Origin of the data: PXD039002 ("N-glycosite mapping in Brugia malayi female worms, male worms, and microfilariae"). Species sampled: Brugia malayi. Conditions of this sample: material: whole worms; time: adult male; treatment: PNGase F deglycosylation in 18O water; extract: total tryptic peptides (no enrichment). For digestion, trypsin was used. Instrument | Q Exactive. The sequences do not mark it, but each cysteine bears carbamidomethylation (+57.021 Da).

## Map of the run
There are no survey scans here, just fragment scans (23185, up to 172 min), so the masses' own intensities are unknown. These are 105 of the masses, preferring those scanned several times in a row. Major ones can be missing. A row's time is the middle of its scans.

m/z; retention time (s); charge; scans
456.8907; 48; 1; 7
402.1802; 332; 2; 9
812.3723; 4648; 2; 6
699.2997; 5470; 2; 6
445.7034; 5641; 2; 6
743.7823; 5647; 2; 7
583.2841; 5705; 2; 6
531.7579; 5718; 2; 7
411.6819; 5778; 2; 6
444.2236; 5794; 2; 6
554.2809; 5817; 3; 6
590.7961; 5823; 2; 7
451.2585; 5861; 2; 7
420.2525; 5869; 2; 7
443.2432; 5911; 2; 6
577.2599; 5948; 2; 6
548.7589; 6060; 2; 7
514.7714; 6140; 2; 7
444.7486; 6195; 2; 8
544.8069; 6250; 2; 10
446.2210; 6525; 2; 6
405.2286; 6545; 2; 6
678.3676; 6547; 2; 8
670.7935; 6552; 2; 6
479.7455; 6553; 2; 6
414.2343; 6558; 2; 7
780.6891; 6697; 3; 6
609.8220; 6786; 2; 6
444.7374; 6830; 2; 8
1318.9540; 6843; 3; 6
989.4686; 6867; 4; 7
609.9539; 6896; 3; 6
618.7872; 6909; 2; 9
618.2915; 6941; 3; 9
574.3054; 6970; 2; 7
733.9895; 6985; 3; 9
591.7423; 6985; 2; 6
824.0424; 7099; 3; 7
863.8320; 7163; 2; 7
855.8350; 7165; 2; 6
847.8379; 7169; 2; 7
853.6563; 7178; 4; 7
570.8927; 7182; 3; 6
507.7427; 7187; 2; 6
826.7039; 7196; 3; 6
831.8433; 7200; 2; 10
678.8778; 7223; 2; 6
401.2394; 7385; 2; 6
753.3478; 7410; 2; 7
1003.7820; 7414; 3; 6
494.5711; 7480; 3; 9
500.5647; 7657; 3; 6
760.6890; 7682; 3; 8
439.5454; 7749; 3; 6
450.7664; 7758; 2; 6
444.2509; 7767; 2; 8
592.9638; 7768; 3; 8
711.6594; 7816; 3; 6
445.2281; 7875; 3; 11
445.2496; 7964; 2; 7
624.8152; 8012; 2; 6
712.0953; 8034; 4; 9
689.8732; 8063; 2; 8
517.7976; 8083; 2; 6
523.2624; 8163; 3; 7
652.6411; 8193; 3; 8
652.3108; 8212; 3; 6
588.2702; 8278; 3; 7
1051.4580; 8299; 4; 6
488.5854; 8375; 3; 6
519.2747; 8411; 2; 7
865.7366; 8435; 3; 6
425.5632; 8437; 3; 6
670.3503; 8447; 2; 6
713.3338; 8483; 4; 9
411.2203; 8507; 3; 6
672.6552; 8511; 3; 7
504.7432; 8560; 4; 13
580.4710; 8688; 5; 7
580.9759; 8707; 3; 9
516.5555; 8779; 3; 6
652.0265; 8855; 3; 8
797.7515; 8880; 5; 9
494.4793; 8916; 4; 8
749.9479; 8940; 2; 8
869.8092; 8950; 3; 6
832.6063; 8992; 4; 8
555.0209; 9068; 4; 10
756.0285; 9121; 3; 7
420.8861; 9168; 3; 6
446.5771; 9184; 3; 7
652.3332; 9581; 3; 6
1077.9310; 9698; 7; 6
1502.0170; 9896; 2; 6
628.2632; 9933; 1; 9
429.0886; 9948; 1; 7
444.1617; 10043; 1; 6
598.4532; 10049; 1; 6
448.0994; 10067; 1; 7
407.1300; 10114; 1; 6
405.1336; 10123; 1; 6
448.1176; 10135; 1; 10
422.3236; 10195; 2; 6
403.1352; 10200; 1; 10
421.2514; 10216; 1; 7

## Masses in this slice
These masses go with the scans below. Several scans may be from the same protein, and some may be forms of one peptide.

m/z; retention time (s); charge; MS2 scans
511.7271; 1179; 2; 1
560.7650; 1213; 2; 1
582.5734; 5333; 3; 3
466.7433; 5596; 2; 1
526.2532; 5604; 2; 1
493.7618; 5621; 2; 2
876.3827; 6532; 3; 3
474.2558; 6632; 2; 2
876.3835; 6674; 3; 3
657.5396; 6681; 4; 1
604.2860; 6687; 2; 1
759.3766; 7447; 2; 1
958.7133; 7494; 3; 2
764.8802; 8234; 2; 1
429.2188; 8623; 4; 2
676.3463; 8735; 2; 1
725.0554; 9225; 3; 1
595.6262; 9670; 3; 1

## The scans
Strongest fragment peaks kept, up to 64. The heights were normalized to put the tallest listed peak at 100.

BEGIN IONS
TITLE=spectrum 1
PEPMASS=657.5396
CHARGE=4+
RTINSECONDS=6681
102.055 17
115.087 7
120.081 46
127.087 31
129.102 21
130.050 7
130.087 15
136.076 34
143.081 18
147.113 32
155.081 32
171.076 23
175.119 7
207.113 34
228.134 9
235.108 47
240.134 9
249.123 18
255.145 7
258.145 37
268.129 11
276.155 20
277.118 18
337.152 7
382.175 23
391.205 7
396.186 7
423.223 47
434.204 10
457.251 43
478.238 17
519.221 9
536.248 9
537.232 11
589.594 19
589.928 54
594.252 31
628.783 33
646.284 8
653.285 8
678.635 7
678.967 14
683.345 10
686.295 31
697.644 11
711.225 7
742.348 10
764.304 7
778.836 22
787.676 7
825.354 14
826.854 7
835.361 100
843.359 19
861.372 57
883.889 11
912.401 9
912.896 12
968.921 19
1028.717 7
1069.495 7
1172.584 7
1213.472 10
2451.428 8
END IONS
Leading candidate: GPP[Oxidation]GPDGPP[Oxidation]GPP[Oxidation]GQDGEDGRP[Oxidation]GDQGPR
Conf.: 65%
Annotated peaks: y1 +R at 175.119, y4 +QGP at 457.251, y7 +P[Oxidation]GD at 742.348, y9++ +GR at 478.238, y12++ +GED at 628.783, y13++ +D at 686.295, y15++ +GQ at 778.836, y16++ +P[Oxidation] at 835.361, y17++ +P at 883.889, y17+++ at 589.594, y18++ +G at 912.401, y19++ +P[Oxidation] at 968.921, y19+++ at 646.284, y20+++ +P at 678.635, y21+++ +G at 697.644, b2 +GP at 155.081, b3 +P[Oxidation] at 268.129, b6 +GPD at 537.232, b7 +G at 594.252, b10 +PP[Oxidation]G at 861.372, y2-NH3 at 255.145, y16-NH3++ at 826.854, b6-H2O at 519.221, b10-H2O at 843.359, a2 at 127.087, a3 at 240.134, precursor-NH3++++ at 653.285, int(P[Oxidation]G-CO) at 143.081, int(P[Oxidation]G) at 171.076, int(PP[Oxidation]GQ) at 396.186, imm(E) at 102.055, y20+++ M+1 at 678.967, y18++ M+1 at 912.896

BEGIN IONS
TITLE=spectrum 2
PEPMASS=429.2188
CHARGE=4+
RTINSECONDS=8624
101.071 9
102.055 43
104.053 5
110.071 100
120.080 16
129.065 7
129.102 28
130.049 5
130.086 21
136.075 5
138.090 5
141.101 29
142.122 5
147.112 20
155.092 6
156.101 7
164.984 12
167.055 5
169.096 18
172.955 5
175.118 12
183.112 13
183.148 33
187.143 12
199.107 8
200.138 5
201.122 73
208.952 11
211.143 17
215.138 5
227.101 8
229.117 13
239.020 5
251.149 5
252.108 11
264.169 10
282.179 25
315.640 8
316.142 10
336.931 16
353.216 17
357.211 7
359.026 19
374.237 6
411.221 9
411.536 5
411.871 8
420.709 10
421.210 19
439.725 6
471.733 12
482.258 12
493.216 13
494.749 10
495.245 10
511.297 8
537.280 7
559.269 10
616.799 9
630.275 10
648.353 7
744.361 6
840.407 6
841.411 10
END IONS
Leading candidate: APLAEPEQTEHHNLK
Conf.: 99%
Annotated peaks: y1 +K at 147.112, y3 +NL at 374.237, y4 +H at 511.297, y5 +H at 648.353, y7++ +TE at 439.725, y10++ +PEQ at 616.799, y10+++ at 411.536, b2 +AP at 169.096, b3 +L at 282.179, b4 +A at 353.216, b5 +E at 482.258, y1-H2O at 129.102, y1-NH3 at 130.086, y3-NH3 at 357.211, y8-H2O++ at 494.749, y8-NH3++ at 495.245, y9-H2O++ at 559.269, b3-H2O at 264.169, a2 at 141.101, int(PLAE) at 411.221, imm(Q) at 101.071, imm(E) at 102.055, imm(H) at 110.071

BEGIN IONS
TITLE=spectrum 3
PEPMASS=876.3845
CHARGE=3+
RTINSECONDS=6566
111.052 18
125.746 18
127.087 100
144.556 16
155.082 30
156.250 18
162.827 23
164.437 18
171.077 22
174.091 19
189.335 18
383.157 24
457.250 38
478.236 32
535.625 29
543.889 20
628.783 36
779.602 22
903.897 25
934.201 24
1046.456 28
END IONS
Leading candidate: unknown

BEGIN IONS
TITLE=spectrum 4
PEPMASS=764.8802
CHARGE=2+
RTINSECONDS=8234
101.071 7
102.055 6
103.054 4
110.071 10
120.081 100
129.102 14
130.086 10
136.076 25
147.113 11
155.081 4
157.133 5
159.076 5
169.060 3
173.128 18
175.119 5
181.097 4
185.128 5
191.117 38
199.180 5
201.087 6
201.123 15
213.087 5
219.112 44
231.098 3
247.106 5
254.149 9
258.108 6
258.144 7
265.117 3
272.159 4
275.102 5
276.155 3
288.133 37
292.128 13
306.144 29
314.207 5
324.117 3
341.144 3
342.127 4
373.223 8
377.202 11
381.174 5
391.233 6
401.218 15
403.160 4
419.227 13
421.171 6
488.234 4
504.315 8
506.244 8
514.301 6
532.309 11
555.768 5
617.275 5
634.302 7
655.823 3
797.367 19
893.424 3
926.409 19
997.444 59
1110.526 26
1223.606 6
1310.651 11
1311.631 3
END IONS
Leading candidate: FASLIAEYQETEK
Conf.: 99%
Annotated peaks: y1 +K at 147.113, y2 +E at 276.155, y3 +T at 377.202, y4 +E at 506.244, y5 +Q at 634.302, y6 +Y at 797.367, y7 +E at 926.409, y8 +A at 997.444, y9 +I at 1110.526, y9++ at 555.768, y10 +L at 1223.606, y11 +S at 1310.651, y11++ at 655.823, b2 +FA at 219.112, b3 +S at 306.144, b4 +L at 419.227, b5 +I at 532.309, y1-H2O at 129.102, y1-NH3 at 130.086, y2-H2O at 258.144, y4-H2O at 488.234, y5-NH3 at 617.275, b3-H2O at 288.133, b4-H2O at 401.218, b5-H2O at 514.301, a2 at 191.117, a4 at 391.233, a5 at 504.315, int(IA-CO) at 157.133, int(AS) at 159.076, int(SL-CO) at 173.128, int(IA) at 185.128, int(AE) at 201.087, int(SL) at 201.123, int(ET-H2O) at 213.087, int(ET) at 231.098, int(ASL-H2O) at 254.149, int(QE) at 258.108, int(ASL) at 272.159, int(YQ) at 292.128, int(SLI) at 314.207, int(EYQ-H2O) at 403.160, int(EYQ) at 421.171, imm(Q) at 101.071, imm(E) at 102.055, imm(F) at 120.081, imm(Y) at 136.076

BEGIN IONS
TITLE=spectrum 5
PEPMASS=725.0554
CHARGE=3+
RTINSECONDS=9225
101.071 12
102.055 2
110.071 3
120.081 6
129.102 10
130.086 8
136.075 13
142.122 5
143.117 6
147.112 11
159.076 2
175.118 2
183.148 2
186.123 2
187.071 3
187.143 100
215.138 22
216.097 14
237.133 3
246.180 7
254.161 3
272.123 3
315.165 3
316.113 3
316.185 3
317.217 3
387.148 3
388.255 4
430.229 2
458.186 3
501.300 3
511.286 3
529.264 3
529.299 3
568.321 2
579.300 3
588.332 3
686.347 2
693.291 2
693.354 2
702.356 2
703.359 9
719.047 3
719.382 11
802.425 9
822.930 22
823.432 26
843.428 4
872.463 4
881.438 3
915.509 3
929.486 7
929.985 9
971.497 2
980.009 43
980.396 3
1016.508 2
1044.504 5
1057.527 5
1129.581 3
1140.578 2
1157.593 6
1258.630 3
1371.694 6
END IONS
Leading candidate: TITNVPRPESYLVDAEAAVK
Conf.: 99%
Annotated peaks: y1 +K at 147.112, y2 +V at 246.180, y3 +A at 317.217, y4 +A at 388.255, y6 +AE at 588.332, y7 +D at 703.359, y8 +V at 802.425, y9 +L at 915.509, y15++ at 822.930, y16++ +V at 872.463, y17++ +N at 929.486, y18++ +T at 980.009, b2 +TI at 215.138, b3 +T at 316.185, b4 +N at 430.229, b5 +V at 529.299, b11 at 1258.630, y1-H2O at 129.102, y1-NH3 at 130.086, y18-NH3++ at 971.497, b5-H2O at 511.286, a2 at 187.143, a5 at 501.300, precursor-H2O+++ at 719.047, precursor-NH3+++ at 719.382, int(DA-CO) at 159.076, int(DA) at 187.071, int(TN) at 216.097, int(PR) at 254.161, int(AEA) at 272.123, int(TNV) at 315.165, int(DAE) at 316.113, int(DAEA) at 387.148, imm(E) at 102.055, imm(Y) at 136.075, y15++ M+1 at 823.432, y17++ M+1 at 929.985

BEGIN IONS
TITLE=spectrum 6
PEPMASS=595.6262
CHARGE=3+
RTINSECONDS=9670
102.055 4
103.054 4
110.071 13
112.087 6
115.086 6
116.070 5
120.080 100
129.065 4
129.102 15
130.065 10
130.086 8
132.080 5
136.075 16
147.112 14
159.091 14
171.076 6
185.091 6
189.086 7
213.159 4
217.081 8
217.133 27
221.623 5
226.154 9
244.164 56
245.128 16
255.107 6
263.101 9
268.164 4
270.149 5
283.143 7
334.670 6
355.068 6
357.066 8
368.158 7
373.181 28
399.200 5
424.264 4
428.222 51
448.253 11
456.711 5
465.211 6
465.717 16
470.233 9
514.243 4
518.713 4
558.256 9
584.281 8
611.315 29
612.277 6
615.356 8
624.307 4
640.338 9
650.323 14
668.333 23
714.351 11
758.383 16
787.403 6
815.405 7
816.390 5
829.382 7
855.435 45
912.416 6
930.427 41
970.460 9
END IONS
Leading candidate: TDRPPTFDPFYGFPK
Conf.: 99%
Annotated peaks: y1 +K at 147.112, y2 +P at 244.164, y4 +GF at 448.253, y5 +Y at 611.315, y6 +F at 758.383, y7 +P at 855.435, y7++ at 428.222, y8 +D at 970.460, b2 +TD at 217.081, b3 +R at 373.181, b4 +P at 470.233, b6 +PT at 668.333, b6++ at 334.670, b7 +F at 815.405, b8 +D at 930.427, b8++ at 465.717, b9++ +P at 514.243, y1-H2O at 129.102, y1-NH3 at 130.086, y2-H2O at 226.154, b6-H2O at 650.323, b7-H2O++ at 399.200, b8-H2O at 912.416, b8-H2O++ at 456.711, a2 at 189.086, a6 at 640.338, a7 at 787.403, int(PF-CO) at 217.133, int(PF) at 245.128, int(FD) at 263.101, int(FYG) at 368.158, int(PFYG) at 465.211, int(PPTFD) at 558.256, int(PFYGF) at 612.277, imm(R-NH3) at 112.087, imm(F) at 120.080, imm(Y) at 136.075

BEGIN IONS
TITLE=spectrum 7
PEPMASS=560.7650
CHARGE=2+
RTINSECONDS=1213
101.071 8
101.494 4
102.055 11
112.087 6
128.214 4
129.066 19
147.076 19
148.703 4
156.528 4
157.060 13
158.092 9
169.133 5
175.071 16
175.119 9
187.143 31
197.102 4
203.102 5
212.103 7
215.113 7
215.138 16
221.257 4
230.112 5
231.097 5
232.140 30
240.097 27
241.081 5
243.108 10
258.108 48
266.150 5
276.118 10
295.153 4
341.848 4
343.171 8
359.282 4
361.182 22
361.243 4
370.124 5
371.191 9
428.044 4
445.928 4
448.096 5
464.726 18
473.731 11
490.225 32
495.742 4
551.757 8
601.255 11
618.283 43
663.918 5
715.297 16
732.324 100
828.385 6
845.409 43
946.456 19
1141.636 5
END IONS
Leading candidate: SSTLNQEEGR
Conf.: 99%
Annotated peaks: y1 +R at 175.119, y2 +G at 232.140, y3 +E at 361.182, y4 +E at 490.225, y5 +Q at 618.283, y6 +N at 732.324, y7 +L at 845.409, y8 +T at 946.456, y8++ at 473.731, b2 +SS at 175.071, b3 +T at 276.118, y1-NH3 at 158.092, y2-NH3 at 215.113, y3-H2O at 343.171, y5-NH3 at 601.255, y6-NH3 at 715.297, y7-NH3 at 828.385, y8-H2O++ at 464.726, b2-H2O at 157.060, b3-H2O at 258.108, b4-H2O at 371.191, a2 at 147.076, precursor-H2O++ at 551.757, int(TL-CO) at 187.143, int(TL) at 215.138, int(NQ) at 243.108, imm(Q) at 101.071, imm(E) at 102.055, imm(R-NH3) at 112.087

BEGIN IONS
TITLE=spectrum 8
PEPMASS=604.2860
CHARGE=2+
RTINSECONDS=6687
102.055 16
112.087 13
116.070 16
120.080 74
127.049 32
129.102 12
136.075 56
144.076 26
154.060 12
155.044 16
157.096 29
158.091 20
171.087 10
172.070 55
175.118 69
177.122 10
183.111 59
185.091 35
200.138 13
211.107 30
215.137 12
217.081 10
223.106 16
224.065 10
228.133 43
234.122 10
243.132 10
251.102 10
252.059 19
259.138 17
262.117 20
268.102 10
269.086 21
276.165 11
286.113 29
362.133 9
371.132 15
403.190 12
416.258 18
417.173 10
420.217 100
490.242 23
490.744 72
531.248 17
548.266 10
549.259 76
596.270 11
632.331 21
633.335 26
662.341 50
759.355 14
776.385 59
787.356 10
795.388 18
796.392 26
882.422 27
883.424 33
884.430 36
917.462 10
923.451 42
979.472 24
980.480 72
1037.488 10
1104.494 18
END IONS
Leading candidate: no reliable match

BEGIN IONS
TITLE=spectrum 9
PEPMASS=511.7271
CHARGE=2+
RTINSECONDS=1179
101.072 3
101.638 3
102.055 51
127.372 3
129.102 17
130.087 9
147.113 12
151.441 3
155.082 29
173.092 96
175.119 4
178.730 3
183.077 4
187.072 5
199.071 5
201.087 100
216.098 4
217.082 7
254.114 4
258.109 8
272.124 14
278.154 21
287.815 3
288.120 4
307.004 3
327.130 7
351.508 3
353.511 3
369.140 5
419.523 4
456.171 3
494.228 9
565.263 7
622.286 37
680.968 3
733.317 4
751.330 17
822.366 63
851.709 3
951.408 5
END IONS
Leading candidate: AEAEGASEMK
Conf.: 99%
Annotated peaks: y1 +K at 147.113, y2 +M at 278.154, y4 +SE at 494.228, y5 +A at 565.263, y6 +G at 622.286, y7 +E at 751.330, y8 +A at 822.366, y9 +E at 951.408, b2 +AE at 201.087, b3 +A at 272.124, y1-H2O at 129.102, y1-NH3 at 130.087, y7-H2O at 733.317, b2-H2O at 183.077, b3-H2O at 254.114, a2 at 173.092, int(EG) at 187.072, int(SE-H2O) at 199.071, int(GAS) at 216.098, int(SE) at 217.082, int(AEG) at 258.109, int(ASE) at 288.120, imm(E) at 102.055

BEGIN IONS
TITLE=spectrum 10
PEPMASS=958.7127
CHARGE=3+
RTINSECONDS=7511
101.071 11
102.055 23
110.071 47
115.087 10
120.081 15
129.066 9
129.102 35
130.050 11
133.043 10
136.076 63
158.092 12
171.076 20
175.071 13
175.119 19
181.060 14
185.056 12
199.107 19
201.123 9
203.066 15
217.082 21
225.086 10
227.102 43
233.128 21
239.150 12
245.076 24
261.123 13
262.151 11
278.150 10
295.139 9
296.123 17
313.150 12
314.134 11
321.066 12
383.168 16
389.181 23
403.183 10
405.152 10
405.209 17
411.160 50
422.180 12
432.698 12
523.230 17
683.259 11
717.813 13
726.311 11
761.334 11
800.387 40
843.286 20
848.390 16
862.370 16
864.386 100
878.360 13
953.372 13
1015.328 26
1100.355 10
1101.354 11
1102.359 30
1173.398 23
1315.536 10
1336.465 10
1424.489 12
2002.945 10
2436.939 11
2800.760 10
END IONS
Leading candidate: DEPYQKPESFTESYASGDCCTCSR
Conf.: 99%
Annotated peaks: y1 +R at 175.119, y2 +S at 262.151, y3 +C at 422.180, y4 +T at 523.230, y5 +C at 683.259, y6 +C at 843.286, y8 +GD at 1015.328, y9 +S at 1102.359, y10 +A at 1173.398, y11 +Y at 1336.465, y22++ at 1315.536, b2 +DE at 245.076, b6 at 761.334, b12++ at 726.311, y1-NH3 at 158.092, y3-NH3 at 405.152, b12-NH3++ at 717.813, b15-NH3++ at 878.360, a2 at 217.082, a3 at 314.134, int(PYQ) at 389.181, imm(Q) at 101.071, imm(E) at 102.055, imm(F) at 120.081, imm(C(cam)) at 133.043, imm(Y) at 136.076

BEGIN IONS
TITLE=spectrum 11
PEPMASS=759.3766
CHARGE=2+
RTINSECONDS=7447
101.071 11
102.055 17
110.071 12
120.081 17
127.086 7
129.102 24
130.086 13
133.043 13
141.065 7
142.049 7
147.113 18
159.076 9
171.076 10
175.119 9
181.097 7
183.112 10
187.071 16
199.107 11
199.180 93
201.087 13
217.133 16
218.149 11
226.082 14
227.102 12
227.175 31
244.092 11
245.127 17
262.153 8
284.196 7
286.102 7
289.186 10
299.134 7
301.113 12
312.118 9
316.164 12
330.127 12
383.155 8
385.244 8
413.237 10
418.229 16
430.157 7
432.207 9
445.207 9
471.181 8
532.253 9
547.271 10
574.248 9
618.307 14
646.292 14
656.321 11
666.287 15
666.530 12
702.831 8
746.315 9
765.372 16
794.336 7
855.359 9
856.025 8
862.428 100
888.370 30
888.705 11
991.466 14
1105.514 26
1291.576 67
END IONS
Leading candidate: LIGENEPFAEEAAK
Conf.: 99%
Annotated peaks: y1 +K at 147.113, y2 +A at 218.149, y3 +A at 289.186, y4 +E at 418.229, y5 +E at 547.271, y6 +A at 618.307, y7 +F at 765.372, y8 +P at 862.428, y9 +E at 991.466, y10 +N at 1105.514, y12 +GE at 1291.576, y12++ at 646.292, y13++ +I at 702.831, b2 +LI at 227.175, b3 +G at 284.196, b4 +E at 413.237, b6 +NE at 656.321, y1-H2O at 129.102, y1-NH3 at 130.086, a2 at 199.180, a4 at 385.244, int(GE-CO) at 159.076, int(GE) at 187.071, int(EP-CO) at 199.107, int(AE) at 201.087, int(PF-CO) at 217.133, int(EN-H2O) at 226.082, int(EP) at 227.102, int(EN) at 244.092, int(PF) at 245.127, int(GEN) at 301.113, int(AEE-H2O) at 312.118, int(PFA) at 316.164, int(AEE) at 330.127, int(GENE) at 430.157, int(EPFA) at 445.207, int(PFAEE) at 574.248, imm(E) at 102.055, imm(F) at 120.081

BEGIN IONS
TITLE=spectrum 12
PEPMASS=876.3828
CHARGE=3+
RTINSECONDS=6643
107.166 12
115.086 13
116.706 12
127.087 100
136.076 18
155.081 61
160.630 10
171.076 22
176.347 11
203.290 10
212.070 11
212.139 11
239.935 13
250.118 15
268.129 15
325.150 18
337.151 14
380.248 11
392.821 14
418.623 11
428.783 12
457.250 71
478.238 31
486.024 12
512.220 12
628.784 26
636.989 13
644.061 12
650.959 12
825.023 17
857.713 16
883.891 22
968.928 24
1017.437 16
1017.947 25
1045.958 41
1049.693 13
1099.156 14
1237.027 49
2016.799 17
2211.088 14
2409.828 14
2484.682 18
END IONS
Leading candidate: GPP[Oxidation]GPDGPP[Oxidation]GPP[Oxidation]GQDGEDGRP[Oxidation]GDQGPR
Conf.: 35%
Annotated peaks: y4 at 457.250, y9++ at 478.238, y12++ +GED at 628.784, y17++ at 883.891, y19++ +P[Oxidation]G at 968.928, y20++ +P at 1017.437, y21++ +G at 1045.958, y25++ at 1237.027, y25+++ at 825.023, b2 +GP at 155.081, b3 +P[Oxidation] at 268.129, b4 +G at 325.150, b3-H2O at 250.118, a2 at 127.087, int(P[Oxidation]G) at 171.076, y20++ M+1 at 1017.947

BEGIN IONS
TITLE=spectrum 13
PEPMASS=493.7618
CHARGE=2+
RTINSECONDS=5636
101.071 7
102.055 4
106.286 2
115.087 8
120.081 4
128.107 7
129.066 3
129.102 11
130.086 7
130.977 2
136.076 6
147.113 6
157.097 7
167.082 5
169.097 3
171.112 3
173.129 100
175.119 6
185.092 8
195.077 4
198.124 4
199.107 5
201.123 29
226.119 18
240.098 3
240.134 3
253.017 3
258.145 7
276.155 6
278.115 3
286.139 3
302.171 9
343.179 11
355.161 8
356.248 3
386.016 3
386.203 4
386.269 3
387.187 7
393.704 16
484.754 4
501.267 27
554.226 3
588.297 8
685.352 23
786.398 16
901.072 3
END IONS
Leading candidate: SITPSPQEK
Conf.: 99%
Annotated peaks: y1 +K at 147.113, y2 +E at 276.155, y4 +PQ at 501.267, y5 +S at 588.297, y6 +P at 685.352, y6++ at 343.179, y7 +T at 786.398, y7++ at 393.704, b2 +SI at 201.123, b3 +T at 302.171, y1-H2O at 129.102, y1-NH3 at 130.086, y2-H2O at 258.145, y3-H2O at 386.203, y3-NH3 at 387.187, y5-NH3++ at 286.139, a2 at 173.129, precursor-H2O++ at 484.754, int(PS-CO) at 157.097, int(PS-H2O) at 167.082, int(TP-CO) at 171.112, int(PS) at 185.092, int(PQ-CO) at 198.124, int(TP) at 199.107, int(PQ) at 226.119, int(PQE) at 355.161, imm(Q) at 101.071, imm(E) at 102.055

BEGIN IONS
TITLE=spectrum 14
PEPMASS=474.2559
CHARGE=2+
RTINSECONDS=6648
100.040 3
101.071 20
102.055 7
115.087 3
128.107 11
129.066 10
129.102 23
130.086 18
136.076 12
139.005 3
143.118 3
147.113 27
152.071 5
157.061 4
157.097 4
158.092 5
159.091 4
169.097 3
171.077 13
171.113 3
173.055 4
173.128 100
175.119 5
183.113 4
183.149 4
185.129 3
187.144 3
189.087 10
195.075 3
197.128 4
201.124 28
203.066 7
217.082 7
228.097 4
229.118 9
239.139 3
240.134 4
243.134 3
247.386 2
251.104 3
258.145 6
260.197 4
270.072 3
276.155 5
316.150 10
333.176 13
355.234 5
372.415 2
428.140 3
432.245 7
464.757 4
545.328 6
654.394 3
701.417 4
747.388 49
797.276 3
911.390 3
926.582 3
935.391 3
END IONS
Leading candidate: TVSDLVGEK
Conf.: 99%
Annotated peaks: y1 +K at 147.113, y2 +E at 276.155, y3 +G at 333.176, y4 +V at 432.245, y5 +L at 545.328, y7 +SD at 747.388, b2 +TV at 201.124, y1-H2O at 129.102, y1-NH3 at 130.086, y2-H2O at 258.145, y3-NH3 at 316.150, b2-H2O at 183.113, a2 at 173.128, int(VG) at 157.097, int(SD) at 203.066, int(DL) at 229.118, imm(E) at 102.055

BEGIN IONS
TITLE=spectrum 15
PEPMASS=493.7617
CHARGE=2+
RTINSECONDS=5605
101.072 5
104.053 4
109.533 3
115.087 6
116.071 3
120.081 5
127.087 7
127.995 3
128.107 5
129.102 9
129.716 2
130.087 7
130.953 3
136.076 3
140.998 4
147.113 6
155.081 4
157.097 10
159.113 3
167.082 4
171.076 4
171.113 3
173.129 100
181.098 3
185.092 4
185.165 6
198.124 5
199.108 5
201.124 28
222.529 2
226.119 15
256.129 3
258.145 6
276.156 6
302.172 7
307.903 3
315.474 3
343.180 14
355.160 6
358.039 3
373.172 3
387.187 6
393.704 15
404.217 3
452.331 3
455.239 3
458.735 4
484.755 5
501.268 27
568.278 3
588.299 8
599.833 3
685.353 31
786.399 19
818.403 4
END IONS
Same precursor as scan 13. Shared peaks include scan 13's y1, y2, y4, y5, y6, y6++, y7 and y7++.
Leading candidate: SITPSPQEK
Conf.: 99%
Annotated peaks: y1 +K at 147.113, y2 +E at 276.156, y3 +Q at 404.217, y4 +P at 501.268, y5 +S at 588.299, y6 +P at 685.353, y6++ at 343.180, y7 +T at 786.399, y7++ at 393.704, b2 +SI at 201.124, b3 +T at 302.172, y1-H2O at 129.102, y1-NH3 at 130.087, y2-H2O at 258.145, y3-NH3 at 387.187, a2 at 173.129, precursor-H2O++ at 484.755, int(PS-CO) at 157.097, int(PS-H2O) at 167.082, int(TP-CO) at 171.113, int(TP-H2O) at 181.098, int(PS) at 185.092, int(PQ-CO) at 198.124, int(TP) at 199.108, int(PQ) at 226.119, int(PQE) at 355.160, imm(Q) at 101.072

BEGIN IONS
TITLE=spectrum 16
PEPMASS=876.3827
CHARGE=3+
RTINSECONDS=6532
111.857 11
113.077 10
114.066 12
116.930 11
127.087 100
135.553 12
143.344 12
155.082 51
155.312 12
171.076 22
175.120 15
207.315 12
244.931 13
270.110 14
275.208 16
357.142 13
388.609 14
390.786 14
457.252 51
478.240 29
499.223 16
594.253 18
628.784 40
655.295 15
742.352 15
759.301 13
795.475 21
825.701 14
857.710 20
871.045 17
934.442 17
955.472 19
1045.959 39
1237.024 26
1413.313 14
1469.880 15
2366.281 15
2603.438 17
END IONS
Leading candidate: GPP[Oxidation]GPDGPP[Oxidation]GPP[Oxidation]GQDGEDGRP[Oxidation]GDQGPR
Conf.: 30%
Annotated peaks: y1 +R at 175.120, y4 +QGP at 457.252, y7 +P[Oxidation]GD at 742.352, y9 +GR at 955.472, y9++ at 478.240, y12++ +GED at 628.784, y21++ at 1045.959, y25++ at 1237.024, b2 +GP at 155.082, b7 at 594.253, a2 at 127.087, int(P[Oxidation]G) at 171.076, int(GPD) at 270.110

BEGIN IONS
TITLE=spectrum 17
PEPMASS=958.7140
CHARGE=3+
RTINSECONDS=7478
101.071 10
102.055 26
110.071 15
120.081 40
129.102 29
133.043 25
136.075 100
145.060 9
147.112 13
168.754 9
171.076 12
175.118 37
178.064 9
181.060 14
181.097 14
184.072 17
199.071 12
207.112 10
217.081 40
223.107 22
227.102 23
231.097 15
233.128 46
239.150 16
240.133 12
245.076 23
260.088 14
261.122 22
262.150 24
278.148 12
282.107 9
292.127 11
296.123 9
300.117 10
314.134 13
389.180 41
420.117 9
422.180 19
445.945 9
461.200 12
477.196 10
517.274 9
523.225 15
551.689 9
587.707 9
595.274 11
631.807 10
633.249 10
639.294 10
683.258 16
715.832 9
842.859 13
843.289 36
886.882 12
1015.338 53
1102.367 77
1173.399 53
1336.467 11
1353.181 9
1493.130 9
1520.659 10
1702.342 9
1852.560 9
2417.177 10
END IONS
The same precursor as scan 10. Shared peaks include scan 10's y3, y4, y5, y6, y8, y9, y10 and y11.
Leading candidate: DEPYQKPESFTESYASGDCCTCSR
Conf.: 99%
Annotated peaks: y1 +R at 175.118, y2 +S at 262.150, y3 +C at 422.180, y4 +T at 523.225, y5 +C at 683.258, y6 +C at 843.289, y8 +GD at 1015.338, y9 +S at 1102.367, y9++ at 551.689, y10 +A at 1173.399, y11 +Y at 1336.467, b2 +DE at 245.076, b5 +PYQ at 633.249, b15++ at 886.882, b13-H2O at 1520.659, b14-NH3++ at 842.859, a2 at 217.081, a3 at 314.134, int(SG) at 145.060, int(EP) at 227.102, int(TE) at 231.097, int(PY-CO) at 233.128, int(SGD) at 260.088, int(PY) at 261.122, int(YQ) at 292.127, int(PYQ) at 389.180, int(SGDC) at 420.117, int(PESF) at 461.200, int(PYQK) at 517.274, imm(Q) at 101.071, imm(E) at 102.055, imm(F) at 120.081, imm(C(cam)) at 133.043, imm(Y) at 136.075

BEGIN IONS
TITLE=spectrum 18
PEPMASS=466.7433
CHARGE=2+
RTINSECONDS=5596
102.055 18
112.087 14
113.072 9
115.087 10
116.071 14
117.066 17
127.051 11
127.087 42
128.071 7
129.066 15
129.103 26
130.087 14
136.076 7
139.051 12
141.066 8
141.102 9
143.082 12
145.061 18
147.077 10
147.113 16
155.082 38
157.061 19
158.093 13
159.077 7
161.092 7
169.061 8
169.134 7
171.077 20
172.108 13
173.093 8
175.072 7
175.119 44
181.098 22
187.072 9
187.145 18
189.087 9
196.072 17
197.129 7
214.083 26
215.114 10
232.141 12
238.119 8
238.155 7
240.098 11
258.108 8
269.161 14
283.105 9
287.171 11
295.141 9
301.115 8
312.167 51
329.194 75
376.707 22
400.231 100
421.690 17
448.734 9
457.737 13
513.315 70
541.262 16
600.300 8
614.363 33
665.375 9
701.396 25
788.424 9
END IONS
Leading candidate: GSSSTLAPGR
Conf.: 99%
Annotated peaks: y1 +R at 175.119, y2 +G at 232.141, y3 +P at 329.194, y4 +A at 400.231, y5 +L at 513.315, y6 +T at 614.363, y7 +S at 701.396, y8 +S at 788.424, b2 +GS at 145.061, y1-NH3 at 158.093, y2-NH3 at 215.114, y3-NH3 at 312.167, b2-H2O at 127.051, b3-H2O at 214.083, b4-H2O at 301.115, a2 at 117.066, precursor-H2O++ at 457.737, int(PG-CO) at 127.087, int(SS-CO) at 147.077, int(PG) at 155.082, int(SS-H2O) at 157.061, int(ST-CO) at 161.092, int(ST-H2O) at 171.077, int(SS) at 175.072, int(ST) at 189.087, imm(R-NH3) at 112.087

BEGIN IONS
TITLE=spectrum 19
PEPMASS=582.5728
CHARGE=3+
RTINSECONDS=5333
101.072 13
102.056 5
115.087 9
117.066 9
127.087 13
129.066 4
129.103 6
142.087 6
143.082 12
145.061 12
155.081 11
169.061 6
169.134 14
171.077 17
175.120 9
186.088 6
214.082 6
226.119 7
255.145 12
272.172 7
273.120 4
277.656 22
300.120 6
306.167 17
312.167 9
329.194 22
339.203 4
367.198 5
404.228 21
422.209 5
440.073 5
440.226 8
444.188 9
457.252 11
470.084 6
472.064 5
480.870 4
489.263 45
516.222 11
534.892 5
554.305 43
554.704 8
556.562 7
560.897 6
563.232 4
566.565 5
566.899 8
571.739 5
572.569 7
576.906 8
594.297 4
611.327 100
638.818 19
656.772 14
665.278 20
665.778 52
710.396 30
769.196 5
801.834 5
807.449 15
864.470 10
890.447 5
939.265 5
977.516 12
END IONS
Leading candidate: no reliable match

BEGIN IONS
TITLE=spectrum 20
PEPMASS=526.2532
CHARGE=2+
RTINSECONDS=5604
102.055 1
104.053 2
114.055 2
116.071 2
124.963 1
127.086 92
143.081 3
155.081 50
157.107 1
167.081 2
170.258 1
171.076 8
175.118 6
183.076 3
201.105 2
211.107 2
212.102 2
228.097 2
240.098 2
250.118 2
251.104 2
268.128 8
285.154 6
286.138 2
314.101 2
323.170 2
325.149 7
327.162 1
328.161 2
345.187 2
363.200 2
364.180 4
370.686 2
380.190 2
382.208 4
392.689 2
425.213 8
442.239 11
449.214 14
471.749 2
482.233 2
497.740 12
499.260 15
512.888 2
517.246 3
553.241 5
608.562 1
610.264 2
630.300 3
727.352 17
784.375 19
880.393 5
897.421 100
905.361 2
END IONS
Leading candidate: GPP[Oxidation]GPMGPP[Oxidation]GR
Conf.: 75%
Annotated peaks: y1 +R at 175.118, y3 +P[Oxidation]G at 345.187, y4 +P at 442.239, y5 +G at 499.260, y6 +M at 630.300, y7 +P at 727.352, y7++ at 364.180, y8 +G at 784.375, y8++ at 392.689, y9 +P[Oxidation] at 897.421, y9++ at 449.214, y10++ +P at 497.740, b2 +GP at 155.081, b3 +P[Oxidation] at 268.128, b4 +G at 325.149, b6 +PM at 553.241, b7 +G at 610.264, y1-H2O at 157.107, y3-NH3 at 328.161, y4-NH3 at 425.213, y5-NH3 at 482.233, y9-NH3 at 880.393, b3-H2O at 250.118, a2 at 127.086, precursor-H2O++ at 517.246, int(P[Oxidation]G-CO) at 143.081, int(P[Oxidation]G) at 171.076, int(PP[Oxidation]) at 211.107, imm(M) at 104.053

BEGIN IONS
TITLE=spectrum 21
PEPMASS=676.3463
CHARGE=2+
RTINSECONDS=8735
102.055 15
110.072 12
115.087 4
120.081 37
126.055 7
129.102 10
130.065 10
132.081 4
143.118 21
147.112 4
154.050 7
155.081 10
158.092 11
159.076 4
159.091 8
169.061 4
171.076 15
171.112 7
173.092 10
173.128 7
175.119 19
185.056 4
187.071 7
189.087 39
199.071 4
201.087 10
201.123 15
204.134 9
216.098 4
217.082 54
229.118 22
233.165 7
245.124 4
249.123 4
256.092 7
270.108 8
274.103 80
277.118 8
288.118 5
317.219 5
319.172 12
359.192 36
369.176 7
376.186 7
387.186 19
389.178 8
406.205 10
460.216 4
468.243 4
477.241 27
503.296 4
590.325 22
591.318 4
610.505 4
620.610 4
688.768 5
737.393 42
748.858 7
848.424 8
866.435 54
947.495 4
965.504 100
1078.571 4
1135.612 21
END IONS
Leading candidate: SEGIVEFIASGSR
Conf.: 99%
Annotated peaks: y1 +R at 175.119, y3 +GS at 319.172, y4 +S at 406.205, y5 +A at 477.241, y6 +I at 590.325, y7 +F at 737.393, y8 +E at 866.435, y9 +V at 965.504, y11 +GI at 1135.612, b2 +SE at 217.082, b3 +G at 274.103, b4 +I at 387.186, y1-NH3 at 158.092, y2-NH3 at 245.124, y4-NH3 at 389.178, y5-NH3 at 460.216, y8-H2O at 848.424, y9-H2O at 947.495, b2-H2O at 199.071, b3-H2O at 256.092, b4-H2O at 369.176, b5-H2O at 468.243, a2 at 189.087, a4 at 359.192, int(GI-CO) at 143.118, int(AS) at 159.076, int(EG-H2O) at 169.061, int(GI) at 171.112, int(EG) at 187.071, int(VE-CO) at 201.123, int(ASG) at 216.098, int(VE) at 229.118, int(EF-CO) at 249.123, int(EF) at 277.118, int(VEF) at 376.186, imm(E) at 102.055, imm(F) at 120.081

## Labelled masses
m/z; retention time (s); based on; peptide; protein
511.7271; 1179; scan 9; AEAEGASEMK; bma-vha-14
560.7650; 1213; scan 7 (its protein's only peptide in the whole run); SSTLNQEEGR; Bm9383 (A0A4E9FN22) (rests on one peptide)
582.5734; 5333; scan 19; not assigned; -
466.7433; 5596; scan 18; GSSSTLAPGR; Trypsin inhibitor, putative (A0A4E9F9C1)
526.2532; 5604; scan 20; GPP[Oxidation]GPMGPP[Oxidation]GR (uncertain); bma-col-14, if the peptide is right
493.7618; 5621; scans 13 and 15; SITPSPQEK; Trypsin inhibitor, putative (A0A4E9F9C1)
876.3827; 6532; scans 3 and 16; GPP[Oxidation]GPDGPP[Oxidation]GPP[Oxidation]GQDGEDGRP[Oxidation]GDQGPR (only a guess); bma-col-14, if the peptide is right
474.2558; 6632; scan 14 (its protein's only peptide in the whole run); TVSDLVGEK; Bma-atp-5 (rests on one peptide)
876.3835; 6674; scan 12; GPP[Oxidation]GPDGPP[Oxidation]GPP[Oxidation]GQDGEDGRP[Oxidation]GDQGPR (only a guess); bma-col-14, if the peptide is right
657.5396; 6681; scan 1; GPP[Oxidation]GPDGPP[Oxidation]GPP[Oxidation]GQDGEDGRP[Oxidation]GDQGPR (uncertain); bma-col-14, if the peptide is right
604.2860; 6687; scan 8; not assigned; -
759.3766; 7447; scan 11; LIGENEPFAEEAAK; Bma-tsn-1
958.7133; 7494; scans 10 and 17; DEPYQKPESFTESYASGDCCTCSR; bma-col-14
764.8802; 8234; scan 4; FASLIAEYQETEK; Bma-tsn-1
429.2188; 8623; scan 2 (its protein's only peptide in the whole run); APLAEPEQTEHHNLK; Bma-abts-1 (rests on one peptide)
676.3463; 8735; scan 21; SEGIVEFIASGSR; Bma-tsn-1
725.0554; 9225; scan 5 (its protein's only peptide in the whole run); TITNVPRPESYLVDAEAAVK; Bma-tre-3.3 (rests on one peptide)
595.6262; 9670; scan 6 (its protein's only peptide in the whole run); TDRPPTFDPFYGFPK; NADH dehydrogenase [ubiquinone] 1 beta subcomplex subunit 7 (A0A0K0J8J6) (rests on one peptide)

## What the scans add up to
- Scans 4, 11 and 21: 3 peptides of Staphylococcal nuclease domain-containing protein 1 (Bma-tsn-1, A0A1I9G1A5). These scans cover residues 518-530, 563-576 and 874-886 of its 906 residues.
- Scans 13, 15 and 18: 2 peptides of Trypsin inhibitor, putative (Bm4303, A0A4E9F9C1). These scans cover residues 346-355 and 404-412 of its 477 residues.